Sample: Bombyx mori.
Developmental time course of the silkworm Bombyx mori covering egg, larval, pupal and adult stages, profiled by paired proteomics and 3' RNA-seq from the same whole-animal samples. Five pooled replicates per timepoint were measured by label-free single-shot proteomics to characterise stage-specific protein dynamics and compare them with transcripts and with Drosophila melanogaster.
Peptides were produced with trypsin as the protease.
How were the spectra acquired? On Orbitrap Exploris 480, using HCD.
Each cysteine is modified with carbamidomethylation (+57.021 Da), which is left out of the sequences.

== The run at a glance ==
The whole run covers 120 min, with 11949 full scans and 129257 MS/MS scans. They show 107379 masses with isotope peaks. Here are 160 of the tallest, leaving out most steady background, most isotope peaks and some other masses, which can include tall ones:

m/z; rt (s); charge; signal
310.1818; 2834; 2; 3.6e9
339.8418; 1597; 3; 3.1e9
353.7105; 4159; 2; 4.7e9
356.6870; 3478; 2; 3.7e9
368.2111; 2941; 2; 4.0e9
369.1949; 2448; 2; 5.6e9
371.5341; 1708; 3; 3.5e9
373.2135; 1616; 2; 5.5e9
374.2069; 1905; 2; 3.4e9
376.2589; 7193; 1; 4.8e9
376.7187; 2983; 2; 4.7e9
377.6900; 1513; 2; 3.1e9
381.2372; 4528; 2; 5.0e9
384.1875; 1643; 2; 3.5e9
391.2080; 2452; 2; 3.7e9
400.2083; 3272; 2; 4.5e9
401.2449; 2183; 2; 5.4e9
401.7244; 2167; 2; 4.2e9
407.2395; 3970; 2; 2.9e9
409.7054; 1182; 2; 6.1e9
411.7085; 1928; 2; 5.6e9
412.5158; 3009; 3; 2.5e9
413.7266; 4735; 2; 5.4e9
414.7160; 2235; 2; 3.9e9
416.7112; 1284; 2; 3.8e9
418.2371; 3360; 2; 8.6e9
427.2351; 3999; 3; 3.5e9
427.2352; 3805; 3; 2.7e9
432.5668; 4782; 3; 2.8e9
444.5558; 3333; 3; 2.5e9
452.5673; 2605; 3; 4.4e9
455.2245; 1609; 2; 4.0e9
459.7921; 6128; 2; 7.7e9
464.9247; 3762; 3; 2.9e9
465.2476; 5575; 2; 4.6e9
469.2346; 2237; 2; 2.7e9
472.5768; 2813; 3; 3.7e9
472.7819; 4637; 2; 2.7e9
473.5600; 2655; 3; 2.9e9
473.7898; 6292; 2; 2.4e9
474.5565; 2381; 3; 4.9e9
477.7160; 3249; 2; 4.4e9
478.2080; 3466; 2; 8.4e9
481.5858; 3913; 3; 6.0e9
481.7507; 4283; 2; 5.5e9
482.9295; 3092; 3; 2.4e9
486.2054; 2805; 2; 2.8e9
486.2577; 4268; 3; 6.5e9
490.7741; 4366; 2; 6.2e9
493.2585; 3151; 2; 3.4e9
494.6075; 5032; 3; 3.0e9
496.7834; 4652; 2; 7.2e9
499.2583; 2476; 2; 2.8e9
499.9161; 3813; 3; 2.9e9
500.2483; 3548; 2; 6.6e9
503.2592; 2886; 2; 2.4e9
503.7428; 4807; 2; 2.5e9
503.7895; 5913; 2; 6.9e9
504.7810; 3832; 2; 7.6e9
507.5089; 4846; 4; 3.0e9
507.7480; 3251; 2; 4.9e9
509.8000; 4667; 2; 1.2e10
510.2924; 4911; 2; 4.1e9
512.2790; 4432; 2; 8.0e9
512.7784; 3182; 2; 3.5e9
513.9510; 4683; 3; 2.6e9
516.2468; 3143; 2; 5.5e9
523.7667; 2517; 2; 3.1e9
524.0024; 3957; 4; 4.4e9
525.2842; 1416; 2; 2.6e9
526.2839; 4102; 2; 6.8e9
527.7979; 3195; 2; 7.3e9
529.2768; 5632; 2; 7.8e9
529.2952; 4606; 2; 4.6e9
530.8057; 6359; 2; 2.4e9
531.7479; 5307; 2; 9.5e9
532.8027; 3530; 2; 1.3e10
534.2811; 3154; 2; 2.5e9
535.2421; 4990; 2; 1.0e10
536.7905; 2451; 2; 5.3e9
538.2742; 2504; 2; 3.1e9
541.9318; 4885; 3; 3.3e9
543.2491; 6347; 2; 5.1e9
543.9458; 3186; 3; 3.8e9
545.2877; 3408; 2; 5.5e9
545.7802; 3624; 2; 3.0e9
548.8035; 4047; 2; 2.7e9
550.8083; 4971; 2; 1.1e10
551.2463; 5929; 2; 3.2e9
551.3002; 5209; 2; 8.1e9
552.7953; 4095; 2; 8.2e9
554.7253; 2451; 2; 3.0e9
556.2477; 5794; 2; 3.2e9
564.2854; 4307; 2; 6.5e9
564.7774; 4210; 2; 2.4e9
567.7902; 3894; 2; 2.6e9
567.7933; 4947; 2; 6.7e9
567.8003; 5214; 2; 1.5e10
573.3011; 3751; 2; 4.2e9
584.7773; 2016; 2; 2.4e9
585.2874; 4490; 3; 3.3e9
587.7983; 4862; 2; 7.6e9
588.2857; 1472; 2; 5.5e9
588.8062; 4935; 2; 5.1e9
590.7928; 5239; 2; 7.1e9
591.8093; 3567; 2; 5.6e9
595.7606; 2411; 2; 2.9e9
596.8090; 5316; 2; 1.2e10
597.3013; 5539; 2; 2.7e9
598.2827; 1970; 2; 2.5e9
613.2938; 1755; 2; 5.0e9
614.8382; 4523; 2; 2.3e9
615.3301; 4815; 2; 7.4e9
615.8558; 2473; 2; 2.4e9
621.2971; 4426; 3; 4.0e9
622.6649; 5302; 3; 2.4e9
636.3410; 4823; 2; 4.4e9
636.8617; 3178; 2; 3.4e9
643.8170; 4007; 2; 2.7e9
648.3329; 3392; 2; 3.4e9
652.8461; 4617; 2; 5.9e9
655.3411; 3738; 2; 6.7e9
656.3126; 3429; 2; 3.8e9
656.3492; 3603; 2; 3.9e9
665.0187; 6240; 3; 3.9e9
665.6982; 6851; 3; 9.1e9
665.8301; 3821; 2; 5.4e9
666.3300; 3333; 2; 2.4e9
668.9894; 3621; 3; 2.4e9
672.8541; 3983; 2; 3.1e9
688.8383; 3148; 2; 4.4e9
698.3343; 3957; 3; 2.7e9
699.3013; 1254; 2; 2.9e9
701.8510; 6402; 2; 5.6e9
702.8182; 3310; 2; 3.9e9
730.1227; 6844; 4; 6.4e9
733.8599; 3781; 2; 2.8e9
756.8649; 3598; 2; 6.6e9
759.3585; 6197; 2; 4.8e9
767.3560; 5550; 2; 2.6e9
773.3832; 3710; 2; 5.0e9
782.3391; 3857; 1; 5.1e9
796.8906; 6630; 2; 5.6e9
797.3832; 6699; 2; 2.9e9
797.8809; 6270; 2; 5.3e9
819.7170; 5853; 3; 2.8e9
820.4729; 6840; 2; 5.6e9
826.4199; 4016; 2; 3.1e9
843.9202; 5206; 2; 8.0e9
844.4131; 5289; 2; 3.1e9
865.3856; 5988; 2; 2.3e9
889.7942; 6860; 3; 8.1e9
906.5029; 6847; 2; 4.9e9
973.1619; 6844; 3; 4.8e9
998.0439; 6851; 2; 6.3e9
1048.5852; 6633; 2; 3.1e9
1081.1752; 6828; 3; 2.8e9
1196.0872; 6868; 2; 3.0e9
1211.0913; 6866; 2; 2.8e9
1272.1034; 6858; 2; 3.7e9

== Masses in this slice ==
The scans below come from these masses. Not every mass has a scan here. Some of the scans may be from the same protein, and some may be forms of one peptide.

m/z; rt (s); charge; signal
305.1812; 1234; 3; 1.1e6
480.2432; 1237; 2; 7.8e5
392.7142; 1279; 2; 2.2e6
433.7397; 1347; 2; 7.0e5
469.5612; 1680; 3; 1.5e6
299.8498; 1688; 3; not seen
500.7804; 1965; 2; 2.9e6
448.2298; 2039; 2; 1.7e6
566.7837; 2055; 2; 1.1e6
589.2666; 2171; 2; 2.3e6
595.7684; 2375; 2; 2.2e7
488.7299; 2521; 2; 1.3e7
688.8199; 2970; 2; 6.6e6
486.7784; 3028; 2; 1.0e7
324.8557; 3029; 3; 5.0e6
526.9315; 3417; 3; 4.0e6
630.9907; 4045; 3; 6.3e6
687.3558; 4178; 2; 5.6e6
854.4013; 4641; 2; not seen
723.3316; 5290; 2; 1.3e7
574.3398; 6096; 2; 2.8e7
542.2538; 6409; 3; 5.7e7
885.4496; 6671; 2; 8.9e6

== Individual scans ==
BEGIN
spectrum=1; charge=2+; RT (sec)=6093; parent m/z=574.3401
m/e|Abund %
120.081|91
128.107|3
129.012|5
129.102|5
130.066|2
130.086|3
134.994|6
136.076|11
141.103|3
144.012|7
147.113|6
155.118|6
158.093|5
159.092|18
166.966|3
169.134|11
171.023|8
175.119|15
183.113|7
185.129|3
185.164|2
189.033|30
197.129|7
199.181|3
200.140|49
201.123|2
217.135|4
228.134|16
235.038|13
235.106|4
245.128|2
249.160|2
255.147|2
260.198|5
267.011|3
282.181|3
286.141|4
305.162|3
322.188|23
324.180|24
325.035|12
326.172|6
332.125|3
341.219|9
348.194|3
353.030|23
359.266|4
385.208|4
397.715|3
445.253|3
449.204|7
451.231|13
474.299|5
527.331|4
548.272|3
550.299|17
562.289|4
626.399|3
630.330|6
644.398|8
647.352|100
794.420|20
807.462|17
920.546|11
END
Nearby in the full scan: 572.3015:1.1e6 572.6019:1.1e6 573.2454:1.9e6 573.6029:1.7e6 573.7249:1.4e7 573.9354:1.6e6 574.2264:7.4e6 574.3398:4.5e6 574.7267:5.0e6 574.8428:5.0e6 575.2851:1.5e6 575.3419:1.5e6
Best hit: NLLYAVDVLK
Estimated confidence: near certain, 99%
Explained peaks: [(129.102, "y(1)-H2O"), (130.086, "y(1)-NH3"), (136.076, "immonium Y"), (147.113, "y(1)"), (200.140, "a(2)"), (228.134, "b(2)"), (260.198, "y(2)"), (286.141, "internal-AVD"), (341.219, "b(3)"), (348.194, "internal-LYA"), (359.266, "y(3)"), (385.208, "internal-AVDV"), (449.204, "internal-YAVD"), (644.398, "y(6)"), (807.462, "y(7)"), (920.546, "y(8)")]

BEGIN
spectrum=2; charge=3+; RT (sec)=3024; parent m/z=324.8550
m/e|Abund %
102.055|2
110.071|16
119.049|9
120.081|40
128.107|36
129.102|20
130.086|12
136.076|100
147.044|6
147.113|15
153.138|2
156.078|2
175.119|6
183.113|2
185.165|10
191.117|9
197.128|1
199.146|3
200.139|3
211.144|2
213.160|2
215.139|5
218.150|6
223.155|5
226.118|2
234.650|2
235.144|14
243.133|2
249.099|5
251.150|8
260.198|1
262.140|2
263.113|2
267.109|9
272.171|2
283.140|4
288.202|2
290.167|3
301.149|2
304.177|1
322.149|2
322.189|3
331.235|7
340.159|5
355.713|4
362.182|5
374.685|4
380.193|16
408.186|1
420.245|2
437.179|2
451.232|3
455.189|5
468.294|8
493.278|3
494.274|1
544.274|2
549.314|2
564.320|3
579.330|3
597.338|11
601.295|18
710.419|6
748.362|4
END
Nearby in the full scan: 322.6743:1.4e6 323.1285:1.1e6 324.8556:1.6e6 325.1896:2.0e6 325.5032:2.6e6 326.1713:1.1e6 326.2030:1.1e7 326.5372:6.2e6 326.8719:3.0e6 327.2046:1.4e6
Best hit: YVLEHLAK
Estimated confidence: near certain, 99%
Explained peaks: [(102.055, "immonium E"), (110.071, "immonium H"), (129.102, "y(1)-H2O"), (130.086, "y(1)-NH3"), (136.076, "immonium Y"), (147.113, "y(1)"), (185.165, "internal-VL-CO"), (200.139, "y(2)-H2O"), (213.160, "internal-VL"), (215.139, "internal-LE-CO"), (218.150, "y(2)"), (223.155, "internal-HL-CO"), (234.650, "y(4)++"), (235.144, "a(2)"), (243.133, "internal-LE"), (249.099, "internal-EH-H2O"), (251.150, "internal-HL"), (267.109, "internal-EH"), (290.167, "y(5)-H2O++"), (322.189, "internal-HLA"), (331.235, "y(3)"), (355.713, "y(6)++"), (362.182, "internal-LEH-H2O"), (380.193, "internal-LEH"), (451.232, "internal-EHLA"), (468.294, "y(4)"), (493.278, "internal-LEHL"), (579.330, "y(5)-H2O"), (597.338, "y(5)"), (710.419, "y(6)")]

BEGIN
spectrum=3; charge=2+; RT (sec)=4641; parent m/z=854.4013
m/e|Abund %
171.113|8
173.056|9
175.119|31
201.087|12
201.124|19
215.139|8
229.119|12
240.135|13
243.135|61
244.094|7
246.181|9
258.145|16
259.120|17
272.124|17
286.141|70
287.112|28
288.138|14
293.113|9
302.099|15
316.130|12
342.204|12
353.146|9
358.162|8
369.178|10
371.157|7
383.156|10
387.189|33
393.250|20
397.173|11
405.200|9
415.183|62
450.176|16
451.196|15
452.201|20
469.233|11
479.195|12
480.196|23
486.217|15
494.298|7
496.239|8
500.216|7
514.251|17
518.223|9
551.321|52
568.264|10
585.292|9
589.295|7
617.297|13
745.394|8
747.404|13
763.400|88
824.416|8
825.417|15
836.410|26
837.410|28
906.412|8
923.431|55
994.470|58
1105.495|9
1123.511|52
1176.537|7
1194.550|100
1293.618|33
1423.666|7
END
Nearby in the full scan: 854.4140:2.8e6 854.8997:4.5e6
Best hit: GDLEVAEACPDGTFVK
Estimated confidence: near certain, 99%
Explained peaks: [(171.113, "internal-VA"), (173.056, "b(2)"), (201.087, "internal-AE"), (201.124, "internal-DL-CO"), (215.139, "internal-LE-CO"), (229.119, "internal-DL"), (243.135, "internal-LE"), (246.181, "y(2)"), (258.145, "a(3)"), (272.124, "internal-AEA"), (286.141, "b(3)"), (342.204, "internal-LEV"), (358.162, "internal-DLE"), (371.157, "internal-PDGT"), (387.189, "a(4)"), (393.250, "y(3)"), (397.173, "b(4)-H2O"), (415.183, "b(4)"), (494.298, "y(4)"), (496.239, "b(5)-H2O"), (514.251, "b(5)"), (518.223, "internal-PDGTF"), (551.321, "y(5)"), (585.292, "b(6)"), (617.297, "internal-PDGTFV"), (745.394, "y(7)-H2O"), (763.400, "y(7)"), (906.412, "y(8)-NH3"), (923.431, "y(8)"), (994.470, "y(9)"), (1105.495, "y(10)-H2O"), (1123.511, "y(10)"), (1176.537, "y(11)-H2O"), (1194.550, "y(11)"), (1293.618, "y(12)")]

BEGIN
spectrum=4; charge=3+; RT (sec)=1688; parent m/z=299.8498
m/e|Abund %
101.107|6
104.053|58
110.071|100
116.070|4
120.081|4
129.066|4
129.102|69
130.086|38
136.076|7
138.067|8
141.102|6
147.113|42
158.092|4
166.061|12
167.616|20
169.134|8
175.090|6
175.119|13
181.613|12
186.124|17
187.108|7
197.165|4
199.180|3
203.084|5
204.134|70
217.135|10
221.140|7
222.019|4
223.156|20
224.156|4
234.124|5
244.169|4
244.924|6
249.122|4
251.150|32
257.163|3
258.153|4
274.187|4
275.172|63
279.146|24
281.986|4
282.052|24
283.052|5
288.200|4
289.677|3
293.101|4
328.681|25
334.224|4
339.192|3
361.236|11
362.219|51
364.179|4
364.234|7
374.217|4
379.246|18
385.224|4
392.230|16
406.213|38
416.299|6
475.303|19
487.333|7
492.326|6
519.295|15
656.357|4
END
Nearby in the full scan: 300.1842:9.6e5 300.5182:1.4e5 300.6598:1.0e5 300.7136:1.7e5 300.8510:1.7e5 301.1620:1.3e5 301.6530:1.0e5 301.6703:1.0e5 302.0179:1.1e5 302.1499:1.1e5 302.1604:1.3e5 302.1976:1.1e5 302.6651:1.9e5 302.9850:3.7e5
Best hit: KIHIMAGK
Estimated confidence: near certain, 99%
Explained peaks: [(101.107, "a(1)"), (104.053, "immonium M"), (110.071, "immonium H"), (129.066, "internal-AG"), (129.102, "y(1)-H2O"), (130.086, "y(1)-NH3"), (147.113, "y(1)"), (175.090, "internal-MA-CO"), (181.613, "b(3)-NH3++"), (186.124, "y(2)-H2O"), (187.108, "y(2)-NH3"), (203.084, "internal-MA"), (204.134, "y(2)"), (223.156, "internal-IH-CO"), (224.156, "internal-IH-CO 13C"), (251.150, "internal-IH"), (257.163, "y(3)-H2O"), (275.172, "y(3)"), (328.681, "y(6)++"), (339.192, "b(6)-NH3++"), (361.236, "b(3)-H2O"), (362.219, "b(3)-NH3"), (364.234, "internal-IHI"), (379.246, "b(3)"), (385.224, "y(7)++"), (406.213, "y(4)"), (475.303, "b(4)-NH3"), (492.326, "b(4)"), (519.295, "y(5)"), (656.357, "y(6)")]

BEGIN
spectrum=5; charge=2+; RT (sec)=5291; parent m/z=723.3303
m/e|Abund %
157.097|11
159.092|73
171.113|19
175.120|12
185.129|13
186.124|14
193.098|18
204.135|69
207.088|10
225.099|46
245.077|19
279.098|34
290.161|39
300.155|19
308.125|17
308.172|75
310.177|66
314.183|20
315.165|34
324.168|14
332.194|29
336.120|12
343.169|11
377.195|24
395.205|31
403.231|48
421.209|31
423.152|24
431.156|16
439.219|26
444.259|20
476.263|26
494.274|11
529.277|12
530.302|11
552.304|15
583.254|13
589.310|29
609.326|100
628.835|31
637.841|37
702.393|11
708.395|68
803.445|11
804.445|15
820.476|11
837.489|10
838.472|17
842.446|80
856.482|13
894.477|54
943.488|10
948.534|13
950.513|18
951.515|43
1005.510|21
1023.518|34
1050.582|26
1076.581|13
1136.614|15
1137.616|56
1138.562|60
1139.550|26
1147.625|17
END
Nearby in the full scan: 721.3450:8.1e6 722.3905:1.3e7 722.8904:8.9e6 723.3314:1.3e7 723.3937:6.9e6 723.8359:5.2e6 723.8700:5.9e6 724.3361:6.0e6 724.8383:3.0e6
Best hit: SGYDEWVGLEYK
Estimated confidence: near certain, 99%
Explained peaks: [(159.092, "immonium W"), (300.155, "internal-GLE"), (308.125, "b(3)"), (310.177, "y(2)"), (336.120, "internal-GYD"), (421.209, "y(3)-H2O"), (423.152, "b(4)"), (431.156, "internal-DEW"), (439.219, "y(3)"), (552.304, "y(4)"), (609.326, "y(5)"), (708.395, "y(6)"), (894.477, "y(7)"), (1005.510, "y(8)-H2O"), (1023.518, "y(8)")]
Probable co-eluting peptide: AVHSVFTLWAQGK (2+, m/z 722.39): b(2) 171.113, y(2) 204.135, b(3) 308.172, y(3) 332.194, b(4) 395.205, y(4) 403.231, b(5) 494.274, y(5) 589.310, y(6) 702.393, y(7) 803.445, y(8) 950.513, y(10) 1136.614

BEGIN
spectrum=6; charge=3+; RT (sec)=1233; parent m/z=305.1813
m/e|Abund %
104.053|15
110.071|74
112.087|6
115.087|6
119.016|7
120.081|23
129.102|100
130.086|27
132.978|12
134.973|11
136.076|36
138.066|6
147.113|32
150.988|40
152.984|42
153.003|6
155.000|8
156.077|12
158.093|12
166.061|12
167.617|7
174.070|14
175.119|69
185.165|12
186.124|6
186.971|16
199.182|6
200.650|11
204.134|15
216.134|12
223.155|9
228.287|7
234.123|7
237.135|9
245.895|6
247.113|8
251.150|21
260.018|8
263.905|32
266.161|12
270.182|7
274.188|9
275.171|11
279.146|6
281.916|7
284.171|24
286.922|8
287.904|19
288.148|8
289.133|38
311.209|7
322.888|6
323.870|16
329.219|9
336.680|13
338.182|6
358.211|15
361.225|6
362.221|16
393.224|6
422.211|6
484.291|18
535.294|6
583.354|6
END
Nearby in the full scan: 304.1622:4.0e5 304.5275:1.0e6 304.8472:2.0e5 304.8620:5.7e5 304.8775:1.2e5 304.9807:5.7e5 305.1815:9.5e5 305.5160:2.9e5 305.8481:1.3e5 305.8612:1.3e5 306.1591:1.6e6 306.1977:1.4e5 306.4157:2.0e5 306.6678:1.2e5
Compared with scan 4, the neutral mass is about 15.99 Da heavier. Shared peaks include that scan's y(1), y(2) and y(3). Shifted by that mass, divided by the ion's charge: scan 4's y(4) to 422.211, y(5) to 535.294, y(6)++ to 336.680, y(7)++ to 393.224.
Best hit: KIHIM[Oxidation]AGK
Estimated confidence: near certain, 99%
Explained peaks: [(104.053, "immonium M"), (110.071, "immonium H"), (129.102, "y(1)-H2O"), (130.086, "y(1)-NH3"), (147.113, "y(1)"), (186.124, "y(2)-H2O"), (204.134, "y(2)"), (275.171, "y(3)"), (336.680, "y(6)++"), (358.211, "y(4)-CH4SO"), (361.225, "y(7)-CH4SO++"), (362.221, "b(3)-NH3"), (393.224, "y(7)++"), (422.211, "y(4)"), (535.294, "y(5)")]

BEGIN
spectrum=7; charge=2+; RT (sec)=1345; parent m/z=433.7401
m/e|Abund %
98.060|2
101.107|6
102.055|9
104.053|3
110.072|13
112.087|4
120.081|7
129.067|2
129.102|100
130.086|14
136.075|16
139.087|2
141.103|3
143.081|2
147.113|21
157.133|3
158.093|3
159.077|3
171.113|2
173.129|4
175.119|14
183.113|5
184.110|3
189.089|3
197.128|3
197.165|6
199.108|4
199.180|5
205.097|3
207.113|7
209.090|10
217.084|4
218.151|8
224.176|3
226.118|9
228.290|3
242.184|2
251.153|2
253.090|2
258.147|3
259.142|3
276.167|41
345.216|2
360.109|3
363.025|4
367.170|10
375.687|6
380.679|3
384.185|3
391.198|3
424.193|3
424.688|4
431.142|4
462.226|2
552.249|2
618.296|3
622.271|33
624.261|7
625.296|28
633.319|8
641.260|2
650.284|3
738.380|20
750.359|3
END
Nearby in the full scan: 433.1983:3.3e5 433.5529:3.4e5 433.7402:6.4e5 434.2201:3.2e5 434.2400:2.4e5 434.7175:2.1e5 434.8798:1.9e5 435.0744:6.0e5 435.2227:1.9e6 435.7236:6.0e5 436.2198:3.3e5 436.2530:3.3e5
Best hit: KLYADTR
Estimated confidence: near certain, 99%
Explained peaks: [(101.107, "a(1)"), (112.087, "immonium R-NH3"), (136.075, "immonium Y"), (158.093, "y(1)-NH3"), (175.119, "y(1)"), (224.176, "b(2)-H2O"), (242.184, "b(2)"), (259.142, "y(2)-NH3"), (276.167, "y(2)"), (391.198, "y(3)"), (462.226, "y(4)"), (625.296, "y(5)"), (738.380, "y(6)")]

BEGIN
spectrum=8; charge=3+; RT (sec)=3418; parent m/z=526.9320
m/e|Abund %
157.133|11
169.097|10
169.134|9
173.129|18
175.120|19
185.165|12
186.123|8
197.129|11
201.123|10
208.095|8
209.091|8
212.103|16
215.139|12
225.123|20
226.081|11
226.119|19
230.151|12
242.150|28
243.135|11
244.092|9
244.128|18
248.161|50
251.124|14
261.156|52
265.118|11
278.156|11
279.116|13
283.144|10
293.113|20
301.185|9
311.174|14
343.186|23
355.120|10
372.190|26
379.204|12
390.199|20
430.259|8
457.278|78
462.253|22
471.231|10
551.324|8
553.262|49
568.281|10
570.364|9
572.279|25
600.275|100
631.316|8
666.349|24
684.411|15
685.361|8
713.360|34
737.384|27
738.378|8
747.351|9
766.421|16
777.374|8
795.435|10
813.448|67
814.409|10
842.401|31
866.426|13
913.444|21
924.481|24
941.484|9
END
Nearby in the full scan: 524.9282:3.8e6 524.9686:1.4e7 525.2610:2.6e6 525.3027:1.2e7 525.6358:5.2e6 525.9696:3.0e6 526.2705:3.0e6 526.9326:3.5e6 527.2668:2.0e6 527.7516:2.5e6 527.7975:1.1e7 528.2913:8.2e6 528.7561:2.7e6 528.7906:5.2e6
Best hit: ANREEIEALYENK
Estimated confidence: near certain, 99%
Explained peaks: [(244.128, "y(2)-NH3"), (261.156, "y(2)"), (372.190, "y(3)-H2O"), (390.199, "y(3)"), (471.231, "b(4)"), (553.262, "y(4)"), (572.279, "a(5)"), (600.275, "b(5)"), (666.349, "y(5)"), (685.361, "a(6)"), (713.360, "b(6)"), (737.384, "y(6)"), (814.409, "a(7)"), (842.401, "b(7)"), (866.426, "y(7)"), (913.444, "b(8)")]

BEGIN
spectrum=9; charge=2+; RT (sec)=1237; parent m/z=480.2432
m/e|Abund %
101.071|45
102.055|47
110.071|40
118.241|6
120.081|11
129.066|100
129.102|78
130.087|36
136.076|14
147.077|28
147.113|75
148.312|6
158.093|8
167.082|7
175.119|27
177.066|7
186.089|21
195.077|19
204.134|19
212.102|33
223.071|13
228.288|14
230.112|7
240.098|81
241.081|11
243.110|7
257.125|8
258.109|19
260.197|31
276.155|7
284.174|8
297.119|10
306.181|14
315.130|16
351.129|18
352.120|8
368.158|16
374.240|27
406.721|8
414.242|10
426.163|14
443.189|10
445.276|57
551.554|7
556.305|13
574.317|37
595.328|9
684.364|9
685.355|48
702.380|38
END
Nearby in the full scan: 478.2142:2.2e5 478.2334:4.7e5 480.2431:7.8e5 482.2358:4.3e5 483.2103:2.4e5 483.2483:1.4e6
Best hit: EQQEANIK
Estimated confidence: near certain, 98%
Explained peaks: [(101.071, "immonium Q"), (102.055, "a(1)"), (129.102, "y(1)-H2O"), (130.087, "y(1)-NH3"), (147.113, "y(1)"), (158.093, "internal-AN-CO"), (186.089, "internal-AN"), (230.112, "a(2)"), (240.098, "b(2)-H2O"), (241.081, "b(2)-NH3"), (257.125, "internal-QQ"), (258.109, "b(2)"), (260.197, "y(2)"), (297.119, "internal-EAN-H2O"), (315.130, "internal-EAN"), (368.158, "b(3)-H2O"), (374.240, "y(3)"), (406.721, "y(7)-H2O++"), (443.189, "internal-QEAN"), (445.276, "y(4)"), (556.305, "y(5)-H2O"), (574.317, "y(5)"), (684.364, "y(6)-H2O"), (685.355, "y(6)-NH3"), (702.380, "y(6)")]

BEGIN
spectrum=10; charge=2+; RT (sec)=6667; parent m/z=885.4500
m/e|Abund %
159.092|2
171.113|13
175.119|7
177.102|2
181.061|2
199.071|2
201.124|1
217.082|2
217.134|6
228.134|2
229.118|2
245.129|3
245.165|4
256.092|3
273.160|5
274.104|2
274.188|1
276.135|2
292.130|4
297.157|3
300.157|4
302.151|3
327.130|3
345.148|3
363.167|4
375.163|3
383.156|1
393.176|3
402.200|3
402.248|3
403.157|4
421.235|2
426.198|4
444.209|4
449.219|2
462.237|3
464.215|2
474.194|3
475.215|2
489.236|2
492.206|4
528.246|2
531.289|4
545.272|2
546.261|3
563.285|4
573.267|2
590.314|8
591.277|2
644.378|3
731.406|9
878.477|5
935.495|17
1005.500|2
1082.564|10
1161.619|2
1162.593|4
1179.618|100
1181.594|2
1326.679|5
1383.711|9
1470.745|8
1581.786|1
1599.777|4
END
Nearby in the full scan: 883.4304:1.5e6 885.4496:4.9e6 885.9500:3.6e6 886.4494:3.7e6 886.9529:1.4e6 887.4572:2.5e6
Best hit: AVESGFPFGFSLEQVR
Estimated confidence: near certain, 99%
Explained peaks: [(171.113, "b(2)"), (175.119, "y(1)"), (199.071, "internal-ES-H2O"), (201.124, "internal-SL"), (217.082, "internal-ES"), (217.134, "internal-FP-CO"), (228.134, "internal-QV"), (229.118, "internal-VE"), (245.129, "internal-FP"), (256.092, "internal-ESG-H2O"), (274.104, "internal-ESG"), (274.188, "y(2)"), (292.130, "internal-SGF"), (300.157, "b(3)"), (302.151, "internal-GFP"), (402.248, "y(3)"), (426.198, "b(5)-H2O"), (444.209, "b(5)"), (449.219, "internal-GFPF"), (531.289, "y(4)"), (563.285, "a(6)"), (573.267, "b(6)-H2O"), (590.314, "y(10)++"), (591.277, "b(6)"), (644.378, "y(5)"), (731.406, "y(6)"), (878.477, "y(7)"), (935.495, "y(8)"), (1082.564, "y(9)"), (1161.619, "y(10)-H2O"), (1162.593, "y(10)-NH3"), (1179.618, "y(10)"), (1326.679, "y(11)"), (1383.711, "y(12)"), (1470.745, "y(13)"), (1581.786, "y(14)-H2O"), (1599.777, "y(14)")]

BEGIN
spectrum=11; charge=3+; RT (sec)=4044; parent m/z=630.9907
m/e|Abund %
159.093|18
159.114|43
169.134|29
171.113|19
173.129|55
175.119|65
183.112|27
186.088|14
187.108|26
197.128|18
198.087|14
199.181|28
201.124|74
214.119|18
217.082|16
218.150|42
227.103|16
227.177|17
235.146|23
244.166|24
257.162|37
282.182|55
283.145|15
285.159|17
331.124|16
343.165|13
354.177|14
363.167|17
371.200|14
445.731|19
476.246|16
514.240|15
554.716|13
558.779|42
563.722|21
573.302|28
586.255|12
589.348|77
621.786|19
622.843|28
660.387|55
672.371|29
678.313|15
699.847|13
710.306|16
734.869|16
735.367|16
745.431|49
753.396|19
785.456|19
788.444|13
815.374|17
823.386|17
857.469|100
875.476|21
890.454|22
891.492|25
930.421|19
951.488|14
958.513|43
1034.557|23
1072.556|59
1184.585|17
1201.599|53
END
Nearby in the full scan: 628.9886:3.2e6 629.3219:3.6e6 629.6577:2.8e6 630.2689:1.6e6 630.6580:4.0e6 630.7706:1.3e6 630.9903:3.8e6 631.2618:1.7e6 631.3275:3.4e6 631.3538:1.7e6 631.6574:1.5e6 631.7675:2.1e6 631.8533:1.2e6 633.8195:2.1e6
Best hit: no confident match

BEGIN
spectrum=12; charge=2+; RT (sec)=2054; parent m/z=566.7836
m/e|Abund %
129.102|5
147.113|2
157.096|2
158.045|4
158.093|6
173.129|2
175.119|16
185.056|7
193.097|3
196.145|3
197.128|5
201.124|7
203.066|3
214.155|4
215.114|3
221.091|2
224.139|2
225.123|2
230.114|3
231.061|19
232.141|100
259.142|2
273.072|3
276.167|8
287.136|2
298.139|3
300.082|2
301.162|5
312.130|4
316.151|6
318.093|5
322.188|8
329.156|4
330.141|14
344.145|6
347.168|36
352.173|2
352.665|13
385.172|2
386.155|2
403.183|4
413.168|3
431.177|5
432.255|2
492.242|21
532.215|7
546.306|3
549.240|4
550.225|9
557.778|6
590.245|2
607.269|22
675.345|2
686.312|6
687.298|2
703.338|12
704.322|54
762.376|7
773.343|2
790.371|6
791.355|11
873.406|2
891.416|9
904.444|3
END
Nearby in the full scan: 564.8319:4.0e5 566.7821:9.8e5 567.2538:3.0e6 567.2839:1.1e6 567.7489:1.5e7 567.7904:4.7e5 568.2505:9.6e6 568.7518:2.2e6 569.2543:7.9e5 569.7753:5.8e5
Best hit: QLESENSGLR
Estimated confidence: very likely, 90%
Explained peaks: [(158.093, "y(1)-NH3"), (175.119, "y(1)"), (214.155, "a(2)"), (224.139, "b(2)-H2O"), (225.123, "b(2)-NH3"), (432.255, "y(4)"), (546.306, "y(5)"), (557.778, "p-H2O++"), (675.345, "y(6)"), (762.376, "y(7)"), (873.406, "y(8)-H2O"), (891.416, "y(8)")]

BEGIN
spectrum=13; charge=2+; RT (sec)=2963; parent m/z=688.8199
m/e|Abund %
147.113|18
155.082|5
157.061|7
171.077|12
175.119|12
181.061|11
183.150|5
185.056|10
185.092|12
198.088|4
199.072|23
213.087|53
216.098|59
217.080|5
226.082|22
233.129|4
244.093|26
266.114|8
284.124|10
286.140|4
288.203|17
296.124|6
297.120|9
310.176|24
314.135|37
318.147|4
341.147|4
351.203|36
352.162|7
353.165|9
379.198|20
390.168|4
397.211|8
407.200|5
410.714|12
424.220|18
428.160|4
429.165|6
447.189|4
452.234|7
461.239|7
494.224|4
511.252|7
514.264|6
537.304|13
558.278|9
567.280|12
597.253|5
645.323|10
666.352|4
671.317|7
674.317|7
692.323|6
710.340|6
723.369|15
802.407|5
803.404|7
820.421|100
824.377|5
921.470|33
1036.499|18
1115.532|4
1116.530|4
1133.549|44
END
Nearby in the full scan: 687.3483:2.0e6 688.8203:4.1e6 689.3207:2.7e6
Best hit: NEPDTPGEINYK
Estimated confidence: near certain, 99%
Explained peaks: [(147.113, "y(1)"), (155.082, "internal-PG"), (185.092, "internal-PD-CO"), (213.087, "internal-PD"), (216.098, "a(2)"), (226.082, "b(2)-H2O"), (244.093, "b(2)"), (266.114, "internal-PGE-H2O"), (284.124, "internal-PGE"), (296.124, "internal-PDT-H2O"), (310.176, "y(2)"), (314.135, "internal-PDT"), (341.147, "b(3)"), (397.211, "internal-PGEI"), (410.714, "y(7)++"), (424.220, "y(3)"), (452.234, "y(8)-H2O++"), (461.239, "y(8)++"), (511.252, "internal-PGEIN"), (537.304, "y(4)"), (558.278, "y(10)-H2O++"), (567.280, "y(10)++"), (597.253, "internal-PDTPGE"), (666.352, "y(5)"), (674.317, "internal-PGEINY"), (723.369, "y(6)"), (802.407, "y(7)-H2O"), (820.421, "y(7)"), (921.470, "y(8)"), (1036.499, "y(9)"), (1115.532, "y(10)-H2O"), (1116.530, "y(10)-NH3"), (1133.549, "y(10)")]

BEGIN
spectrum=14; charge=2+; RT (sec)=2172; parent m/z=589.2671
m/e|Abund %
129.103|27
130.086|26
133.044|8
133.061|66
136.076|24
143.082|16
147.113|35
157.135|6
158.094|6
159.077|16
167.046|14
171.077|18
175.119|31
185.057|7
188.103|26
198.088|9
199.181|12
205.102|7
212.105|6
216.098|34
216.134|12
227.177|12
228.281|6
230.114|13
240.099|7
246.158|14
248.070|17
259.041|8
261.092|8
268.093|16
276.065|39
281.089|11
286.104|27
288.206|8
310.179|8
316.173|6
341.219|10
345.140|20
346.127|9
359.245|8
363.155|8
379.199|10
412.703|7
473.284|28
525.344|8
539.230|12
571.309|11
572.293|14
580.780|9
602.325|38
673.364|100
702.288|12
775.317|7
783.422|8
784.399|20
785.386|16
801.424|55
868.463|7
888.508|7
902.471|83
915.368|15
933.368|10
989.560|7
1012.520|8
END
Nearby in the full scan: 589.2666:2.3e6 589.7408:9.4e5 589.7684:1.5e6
Best hit: DCTQAENLAR
Estimated confidence: near certain, 99%
Explained peaks: [(133.044, "immonium C(cam)"), (158.094, "y(1)-NH3"), (175.119, "y(1)"), (246.158, "y(2)"), (248.070, "a(2)"), (276.065, "b(2)"), (359.245, "y(3)"), (473.284, "y(4)"), (602.325, "y(5)"), (673.364, "y(6)"), (784.399, "y(7)-NH3"), (801.424, "y(7)"), (902.471, "y(8)")]

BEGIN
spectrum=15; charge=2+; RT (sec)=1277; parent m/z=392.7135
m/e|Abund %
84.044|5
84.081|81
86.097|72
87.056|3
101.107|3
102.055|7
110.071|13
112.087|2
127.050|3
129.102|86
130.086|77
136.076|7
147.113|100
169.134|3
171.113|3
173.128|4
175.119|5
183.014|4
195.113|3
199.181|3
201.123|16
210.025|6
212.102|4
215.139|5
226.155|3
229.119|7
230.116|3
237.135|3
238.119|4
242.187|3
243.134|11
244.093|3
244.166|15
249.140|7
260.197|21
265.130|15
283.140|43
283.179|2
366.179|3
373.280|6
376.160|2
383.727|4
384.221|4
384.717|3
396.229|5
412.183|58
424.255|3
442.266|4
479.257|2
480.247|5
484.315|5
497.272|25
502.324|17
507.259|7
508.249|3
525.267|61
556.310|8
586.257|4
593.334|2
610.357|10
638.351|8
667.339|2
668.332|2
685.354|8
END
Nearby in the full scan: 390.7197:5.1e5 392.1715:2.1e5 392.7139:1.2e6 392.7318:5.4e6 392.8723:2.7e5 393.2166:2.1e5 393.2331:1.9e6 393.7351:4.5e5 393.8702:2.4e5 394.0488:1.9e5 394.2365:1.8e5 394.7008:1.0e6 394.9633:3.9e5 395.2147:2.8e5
Best hit: VENPTPK
Estimated confidence: near certain, 98%
Explained peaks: [(84.044, "immonium E-H2O"), (84.081, "immonium K-NH3"), (87.056, "immonium N"), (101.107, "immonium K"), (102.055, "immonium E"), (129.102, "y(1)-H2O"), (130.086, "y(1)-NH3"), (147.113, "y(1)"), (201.123, "a(2)"), (226.155, "y(2)-H2O"), (229.119, "b(2)"), (244.166, "y(2)"), (424.255, "y(4)-H2O"), (442.266, "y(4)"), (556.310, "y(5)"), (667.339, "y(6)-H2O"), (668.332, "y(6)-NH3"), (685.354, "y(6)")]

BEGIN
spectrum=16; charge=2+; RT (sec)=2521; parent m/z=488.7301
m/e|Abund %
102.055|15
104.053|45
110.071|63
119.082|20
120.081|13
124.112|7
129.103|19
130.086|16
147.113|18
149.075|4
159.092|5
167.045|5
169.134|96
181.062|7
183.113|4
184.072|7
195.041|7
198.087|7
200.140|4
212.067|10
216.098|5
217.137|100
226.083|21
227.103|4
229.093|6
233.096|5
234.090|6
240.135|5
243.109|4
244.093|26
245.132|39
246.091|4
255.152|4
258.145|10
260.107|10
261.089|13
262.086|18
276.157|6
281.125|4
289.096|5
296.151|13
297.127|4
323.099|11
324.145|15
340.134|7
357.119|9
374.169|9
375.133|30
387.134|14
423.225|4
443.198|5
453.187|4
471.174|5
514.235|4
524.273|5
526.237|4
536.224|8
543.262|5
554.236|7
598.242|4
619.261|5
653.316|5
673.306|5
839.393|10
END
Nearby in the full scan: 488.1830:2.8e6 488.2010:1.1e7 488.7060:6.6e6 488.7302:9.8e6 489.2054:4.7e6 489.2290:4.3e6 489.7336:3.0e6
Best hit: HWETFEK
Estimated confidence: near certain, 99%
Explained peaks: [(102.055, "immonium E"), (110.071, "immonium H"), (120.081, "immonium F"), (129.103, "y(1)-H2O"), (130.086, "y(1)-NH3"), (147.113, "y(1)"), (159.092, "immonium W"), (258.145, "y(2)-H2O"), (276.157, "y(2)"), (296.151, "a(2)"), (324.145, "b(2)"), (423.225, "y(3)"), (453.187, "b(3)"), (524.273, "y(4)"), (536.224, "b(4)-H2O"), (554.236, "b(4)"), (653.316, "y(5)"), (839.393, "y(6)")]

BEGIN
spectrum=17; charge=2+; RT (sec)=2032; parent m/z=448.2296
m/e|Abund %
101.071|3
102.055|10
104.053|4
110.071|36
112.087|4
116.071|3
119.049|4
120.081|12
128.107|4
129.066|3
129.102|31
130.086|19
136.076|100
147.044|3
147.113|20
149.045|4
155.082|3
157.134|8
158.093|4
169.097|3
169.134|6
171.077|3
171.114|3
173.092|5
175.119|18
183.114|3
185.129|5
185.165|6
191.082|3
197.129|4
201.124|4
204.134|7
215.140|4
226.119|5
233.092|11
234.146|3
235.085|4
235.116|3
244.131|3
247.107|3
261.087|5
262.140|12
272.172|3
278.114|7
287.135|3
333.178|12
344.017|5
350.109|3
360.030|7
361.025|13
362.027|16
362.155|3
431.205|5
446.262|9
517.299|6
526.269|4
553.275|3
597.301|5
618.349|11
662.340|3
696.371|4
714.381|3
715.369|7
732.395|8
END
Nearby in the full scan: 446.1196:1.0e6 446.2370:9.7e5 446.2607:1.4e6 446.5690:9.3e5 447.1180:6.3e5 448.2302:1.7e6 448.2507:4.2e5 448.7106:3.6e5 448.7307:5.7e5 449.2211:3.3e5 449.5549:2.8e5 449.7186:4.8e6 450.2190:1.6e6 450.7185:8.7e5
Best hit: YNTALADK
Estimated confidence: near certain, 99%
Explained peaks: [(129.102, "y(1)-H2O"), (130.086, "y(1)-NH3"), (136.076, "immonium Y"), (147.113, "y(1)"), (155.082, "internal-TA-H2O"), (157.134, "internal-AL-CO"), (173.092, "internal-TA"), (185.129, "internal-AL"), (244.131, "y(2)-H2O"), (261.087, "b(2)-NH3"), (262.140, "y(2)"), (278.114, "b(2)"), (287.135, "internal-NTA"), (333.178, "y(3)"), (446.262, "y(4)"), (517.299, "y(5)"), (618.349, "y(6)"), (714.381, "y(7)-H2O"), (715.369, "y(7)-NH3"), (732.395, "y(7)")]

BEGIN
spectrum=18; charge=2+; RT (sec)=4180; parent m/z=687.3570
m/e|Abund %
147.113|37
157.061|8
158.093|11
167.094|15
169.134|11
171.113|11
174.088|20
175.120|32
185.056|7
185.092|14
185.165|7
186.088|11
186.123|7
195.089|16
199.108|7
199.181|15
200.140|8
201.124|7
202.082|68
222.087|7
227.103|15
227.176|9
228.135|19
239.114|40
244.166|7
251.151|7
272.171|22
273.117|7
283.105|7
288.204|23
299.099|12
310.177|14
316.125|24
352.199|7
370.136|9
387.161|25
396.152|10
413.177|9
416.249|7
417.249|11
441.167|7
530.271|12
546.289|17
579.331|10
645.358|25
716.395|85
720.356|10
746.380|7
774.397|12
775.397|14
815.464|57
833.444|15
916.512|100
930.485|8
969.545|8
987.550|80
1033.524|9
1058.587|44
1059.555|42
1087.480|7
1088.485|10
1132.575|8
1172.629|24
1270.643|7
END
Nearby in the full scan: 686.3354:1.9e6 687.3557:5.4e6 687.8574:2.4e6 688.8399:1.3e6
Best hit: NSNAATVAVEELR
Estimated confidence: near certain, 99%
Explained peaks: [(158.093, "y(1)-NH3"), (171.113, "internal-VA"), (174.088, "a(2)"), (175.120, "y(1)"), (185.056, "b(2)-NH3"), (186.088, "internal-NA"), (201.124, "internal-TV"), (202.082, "b(2)"), (288.204, "y(2)"), (299.099, "b(3)-NH3"), (316.125, "b(3)"), (370.136, "b(4)-NH3"), (387.161, "b(4)"), (417.249, "y(3)"), (546.289, "y(4)"), (645.358, "y(5)"), (716.395, "y(6)"), (815.464, "y(7)"), (916.512, "y(8)"), (969.545, "y(9)-H2O"), (987.550, "y(9)"), (1058.587, "y(10)"), (1172.629, "y(11)")]

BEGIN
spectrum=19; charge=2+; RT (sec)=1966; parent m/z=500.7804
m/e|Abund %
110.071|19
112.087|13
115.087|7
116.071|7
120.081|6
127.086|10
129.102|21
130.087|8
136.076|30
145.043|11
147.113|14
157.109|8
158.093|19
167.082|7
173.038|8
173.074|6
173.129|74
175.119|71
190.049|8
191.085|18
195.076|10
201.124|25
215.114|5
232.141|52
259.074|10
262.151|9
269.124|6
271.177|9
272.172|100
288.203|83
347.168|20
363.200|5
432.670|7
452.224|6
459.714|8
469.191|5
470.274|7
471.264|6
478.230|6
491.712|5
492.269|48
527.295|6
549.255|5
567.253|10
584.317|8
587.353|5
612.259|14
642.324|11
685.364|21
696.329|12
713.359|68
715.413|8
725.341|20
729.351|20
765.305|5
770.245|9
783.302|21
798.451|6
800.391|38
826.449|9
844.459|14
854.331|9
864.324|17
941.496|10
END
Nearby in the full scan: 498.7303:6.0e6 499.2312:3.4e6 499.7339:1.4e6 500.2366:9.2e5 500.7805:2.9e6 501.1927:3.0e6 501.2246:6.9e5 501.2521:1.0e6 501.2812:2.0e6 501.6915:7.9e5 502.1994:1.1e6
Best hit: REQIGEIR
Estimated confidence: near certain, 99%
Explained peaks: [(112.087, "immonium R-NH3"), (157.109, "y(1)-H2O"), (158.093, "y(1)-NH3"), (175.119, "y(1)"), (269.124, "b(2)-NH3"), (271.177, "y(2)-NH3"), (288.203, "y(2)"), (492.269, "p-NH3++"), (527.295, "b(4)"), (584.317, "b(5)"), (587.353, "y(5)"), (685.364, "a(6)"), (696.329, "b(6)-NH3"), (713.359, "b(6)"), (715.413, "y(6)"), (798.451, "a(7)"), (826.449, "b(7)"), (844.459, "y(7)")]

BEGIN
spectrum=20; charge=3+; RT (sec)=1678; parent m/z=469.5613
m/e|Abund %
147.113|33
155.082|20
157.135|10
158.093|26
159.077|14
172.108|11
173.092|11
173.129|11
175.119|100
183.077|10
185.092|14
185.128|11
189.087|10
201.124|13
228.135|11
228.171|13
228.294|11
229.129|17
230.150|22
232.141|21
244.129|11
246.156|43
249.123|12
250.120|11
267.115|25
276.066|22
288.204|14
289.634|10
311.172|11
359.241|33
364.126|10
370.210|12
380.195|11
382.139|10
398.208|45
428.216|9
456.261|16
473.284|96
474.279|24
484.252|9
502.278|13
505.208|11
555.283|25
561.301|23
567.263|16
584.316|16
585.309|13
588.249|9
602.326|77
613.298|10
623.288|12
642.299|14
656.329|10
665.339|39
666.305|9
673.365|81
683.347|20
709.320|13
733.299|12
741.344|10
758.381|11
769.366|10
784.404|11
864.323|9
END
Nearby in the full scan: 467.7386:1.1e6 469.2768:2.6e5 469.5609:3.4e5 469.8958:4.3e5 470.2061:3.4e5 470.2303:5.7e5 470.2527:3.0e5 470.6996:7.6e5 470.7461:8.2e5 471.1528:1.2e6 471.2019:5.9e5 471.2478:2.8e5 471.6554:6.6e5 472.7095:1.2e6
Compared with scan 14, this peptide measures about 229.14 Da heavier. Shared peaks include that scan's y(1), y(2), y(3), y(4), y(5) and y(6). Moved by the same mass: scan 14's b(2) to 505.208 (b(4) here).
Best hit: TKDCTQAENLAR
Estimated confidence: near certain, 99%
Explained peaks: [(157.135, "internal-LA-CO"), (158.093, "y(1)-NH3"), (173.092, "b(3)++"), (175.119, "y(1)"), (185.128, "internal-LA"), (228.135, "internal-NL"), (229.129, "y(2)-NH3"), (230.150, "b(2)"), (244.129, "internal-KD"), (246.156, "y(2)"), (276.066, "internal-DC"), (359.241, "y(3)"), (428.216, "internal-AENL"), (456.261, "y(4)-NH3"), (473.284, "y(4)"), (505.208, "b(4)"), (584.316, "y(5)-H2O"), (588.249, "b(5)-H2O"), (602.326, "y(5)"), (673.365, "y(6)")]

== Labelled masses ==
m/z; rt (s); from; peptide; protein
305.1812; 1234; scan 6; KIHIM[Oxidation]AGK; hyi
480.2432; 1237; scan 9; EQQEANIK; Lamin Dm0 (A0A8R1WPW6)
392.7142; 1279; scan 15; VENPTPK; hyi
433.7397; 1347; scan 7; KLYADTR; Lamin Dm0 (A0A8R1WPW6)
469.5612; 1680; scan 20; TKDCTQAENLAR; Lamin Dm0 (A0A8R1WPW6)
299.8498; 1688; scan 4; KIHIMAGK; hyi
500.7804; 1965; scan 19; REQIGEIR; Lamin Dm0 (A0A8R1WPW6)
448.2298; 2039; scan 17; YNTALADK; Lamin Dm0 (A0A8R1WPW6)
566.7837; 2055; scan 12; QLESENSGLR; Lamin Dm0 (A0A8R1WPW6)
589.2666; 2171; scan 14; DCTQAENLAR; Lamin Dm0 (A0A8R1WPW6)
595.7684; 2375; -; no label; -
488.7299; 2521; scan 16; HWETFEK; hyi
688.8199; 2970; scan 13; NEPDTPGEINYK; hyi
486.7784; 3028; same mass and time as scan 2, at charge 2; YVLEHLAK; hyi
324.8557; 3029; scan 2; YVLEHLAK; hyi
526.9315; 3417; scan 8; ANREEIEALYENK; Lamin Dm0 (A0A8R1WPW6)
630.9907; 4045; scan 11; no label; -
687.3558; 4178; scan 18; NSNAATVAVEELR; Lamin Dm0 (A0A8R1WPW6)
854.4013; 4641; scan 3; GDLEVAEACPDGTFVK; Lamin Dm0 (A0A8R1WPW6)
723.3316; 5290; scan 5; SGYDEWVGLEYK; hyi
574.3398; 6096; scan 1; NLLYAVDVLK; hyi
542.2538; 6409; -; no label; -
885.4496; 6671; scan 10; AVESGFPFGFSLEQVR; hyi

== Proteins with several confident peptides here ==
- Scans 1, 2, 4, 5, 6, 10, 13, 15 and 16: 8 peptides of Putative hydroxypyruvate isomerase (hyi, B0FPE7). These scans cover residues 31-46, 101-132 and 210-241 of its 260 residues.
- Scans 3, 7, 8, 9, 12, 14, 17, 18, 19 and 20: 10 peptides of Lamin Dm0 (101743323, A0A8R1WPW6). These scans cover residues 80-89, 153-164, 177-184, 203-209, 279-299, 310-322, 479-494 and 604-611 of its 620 residues.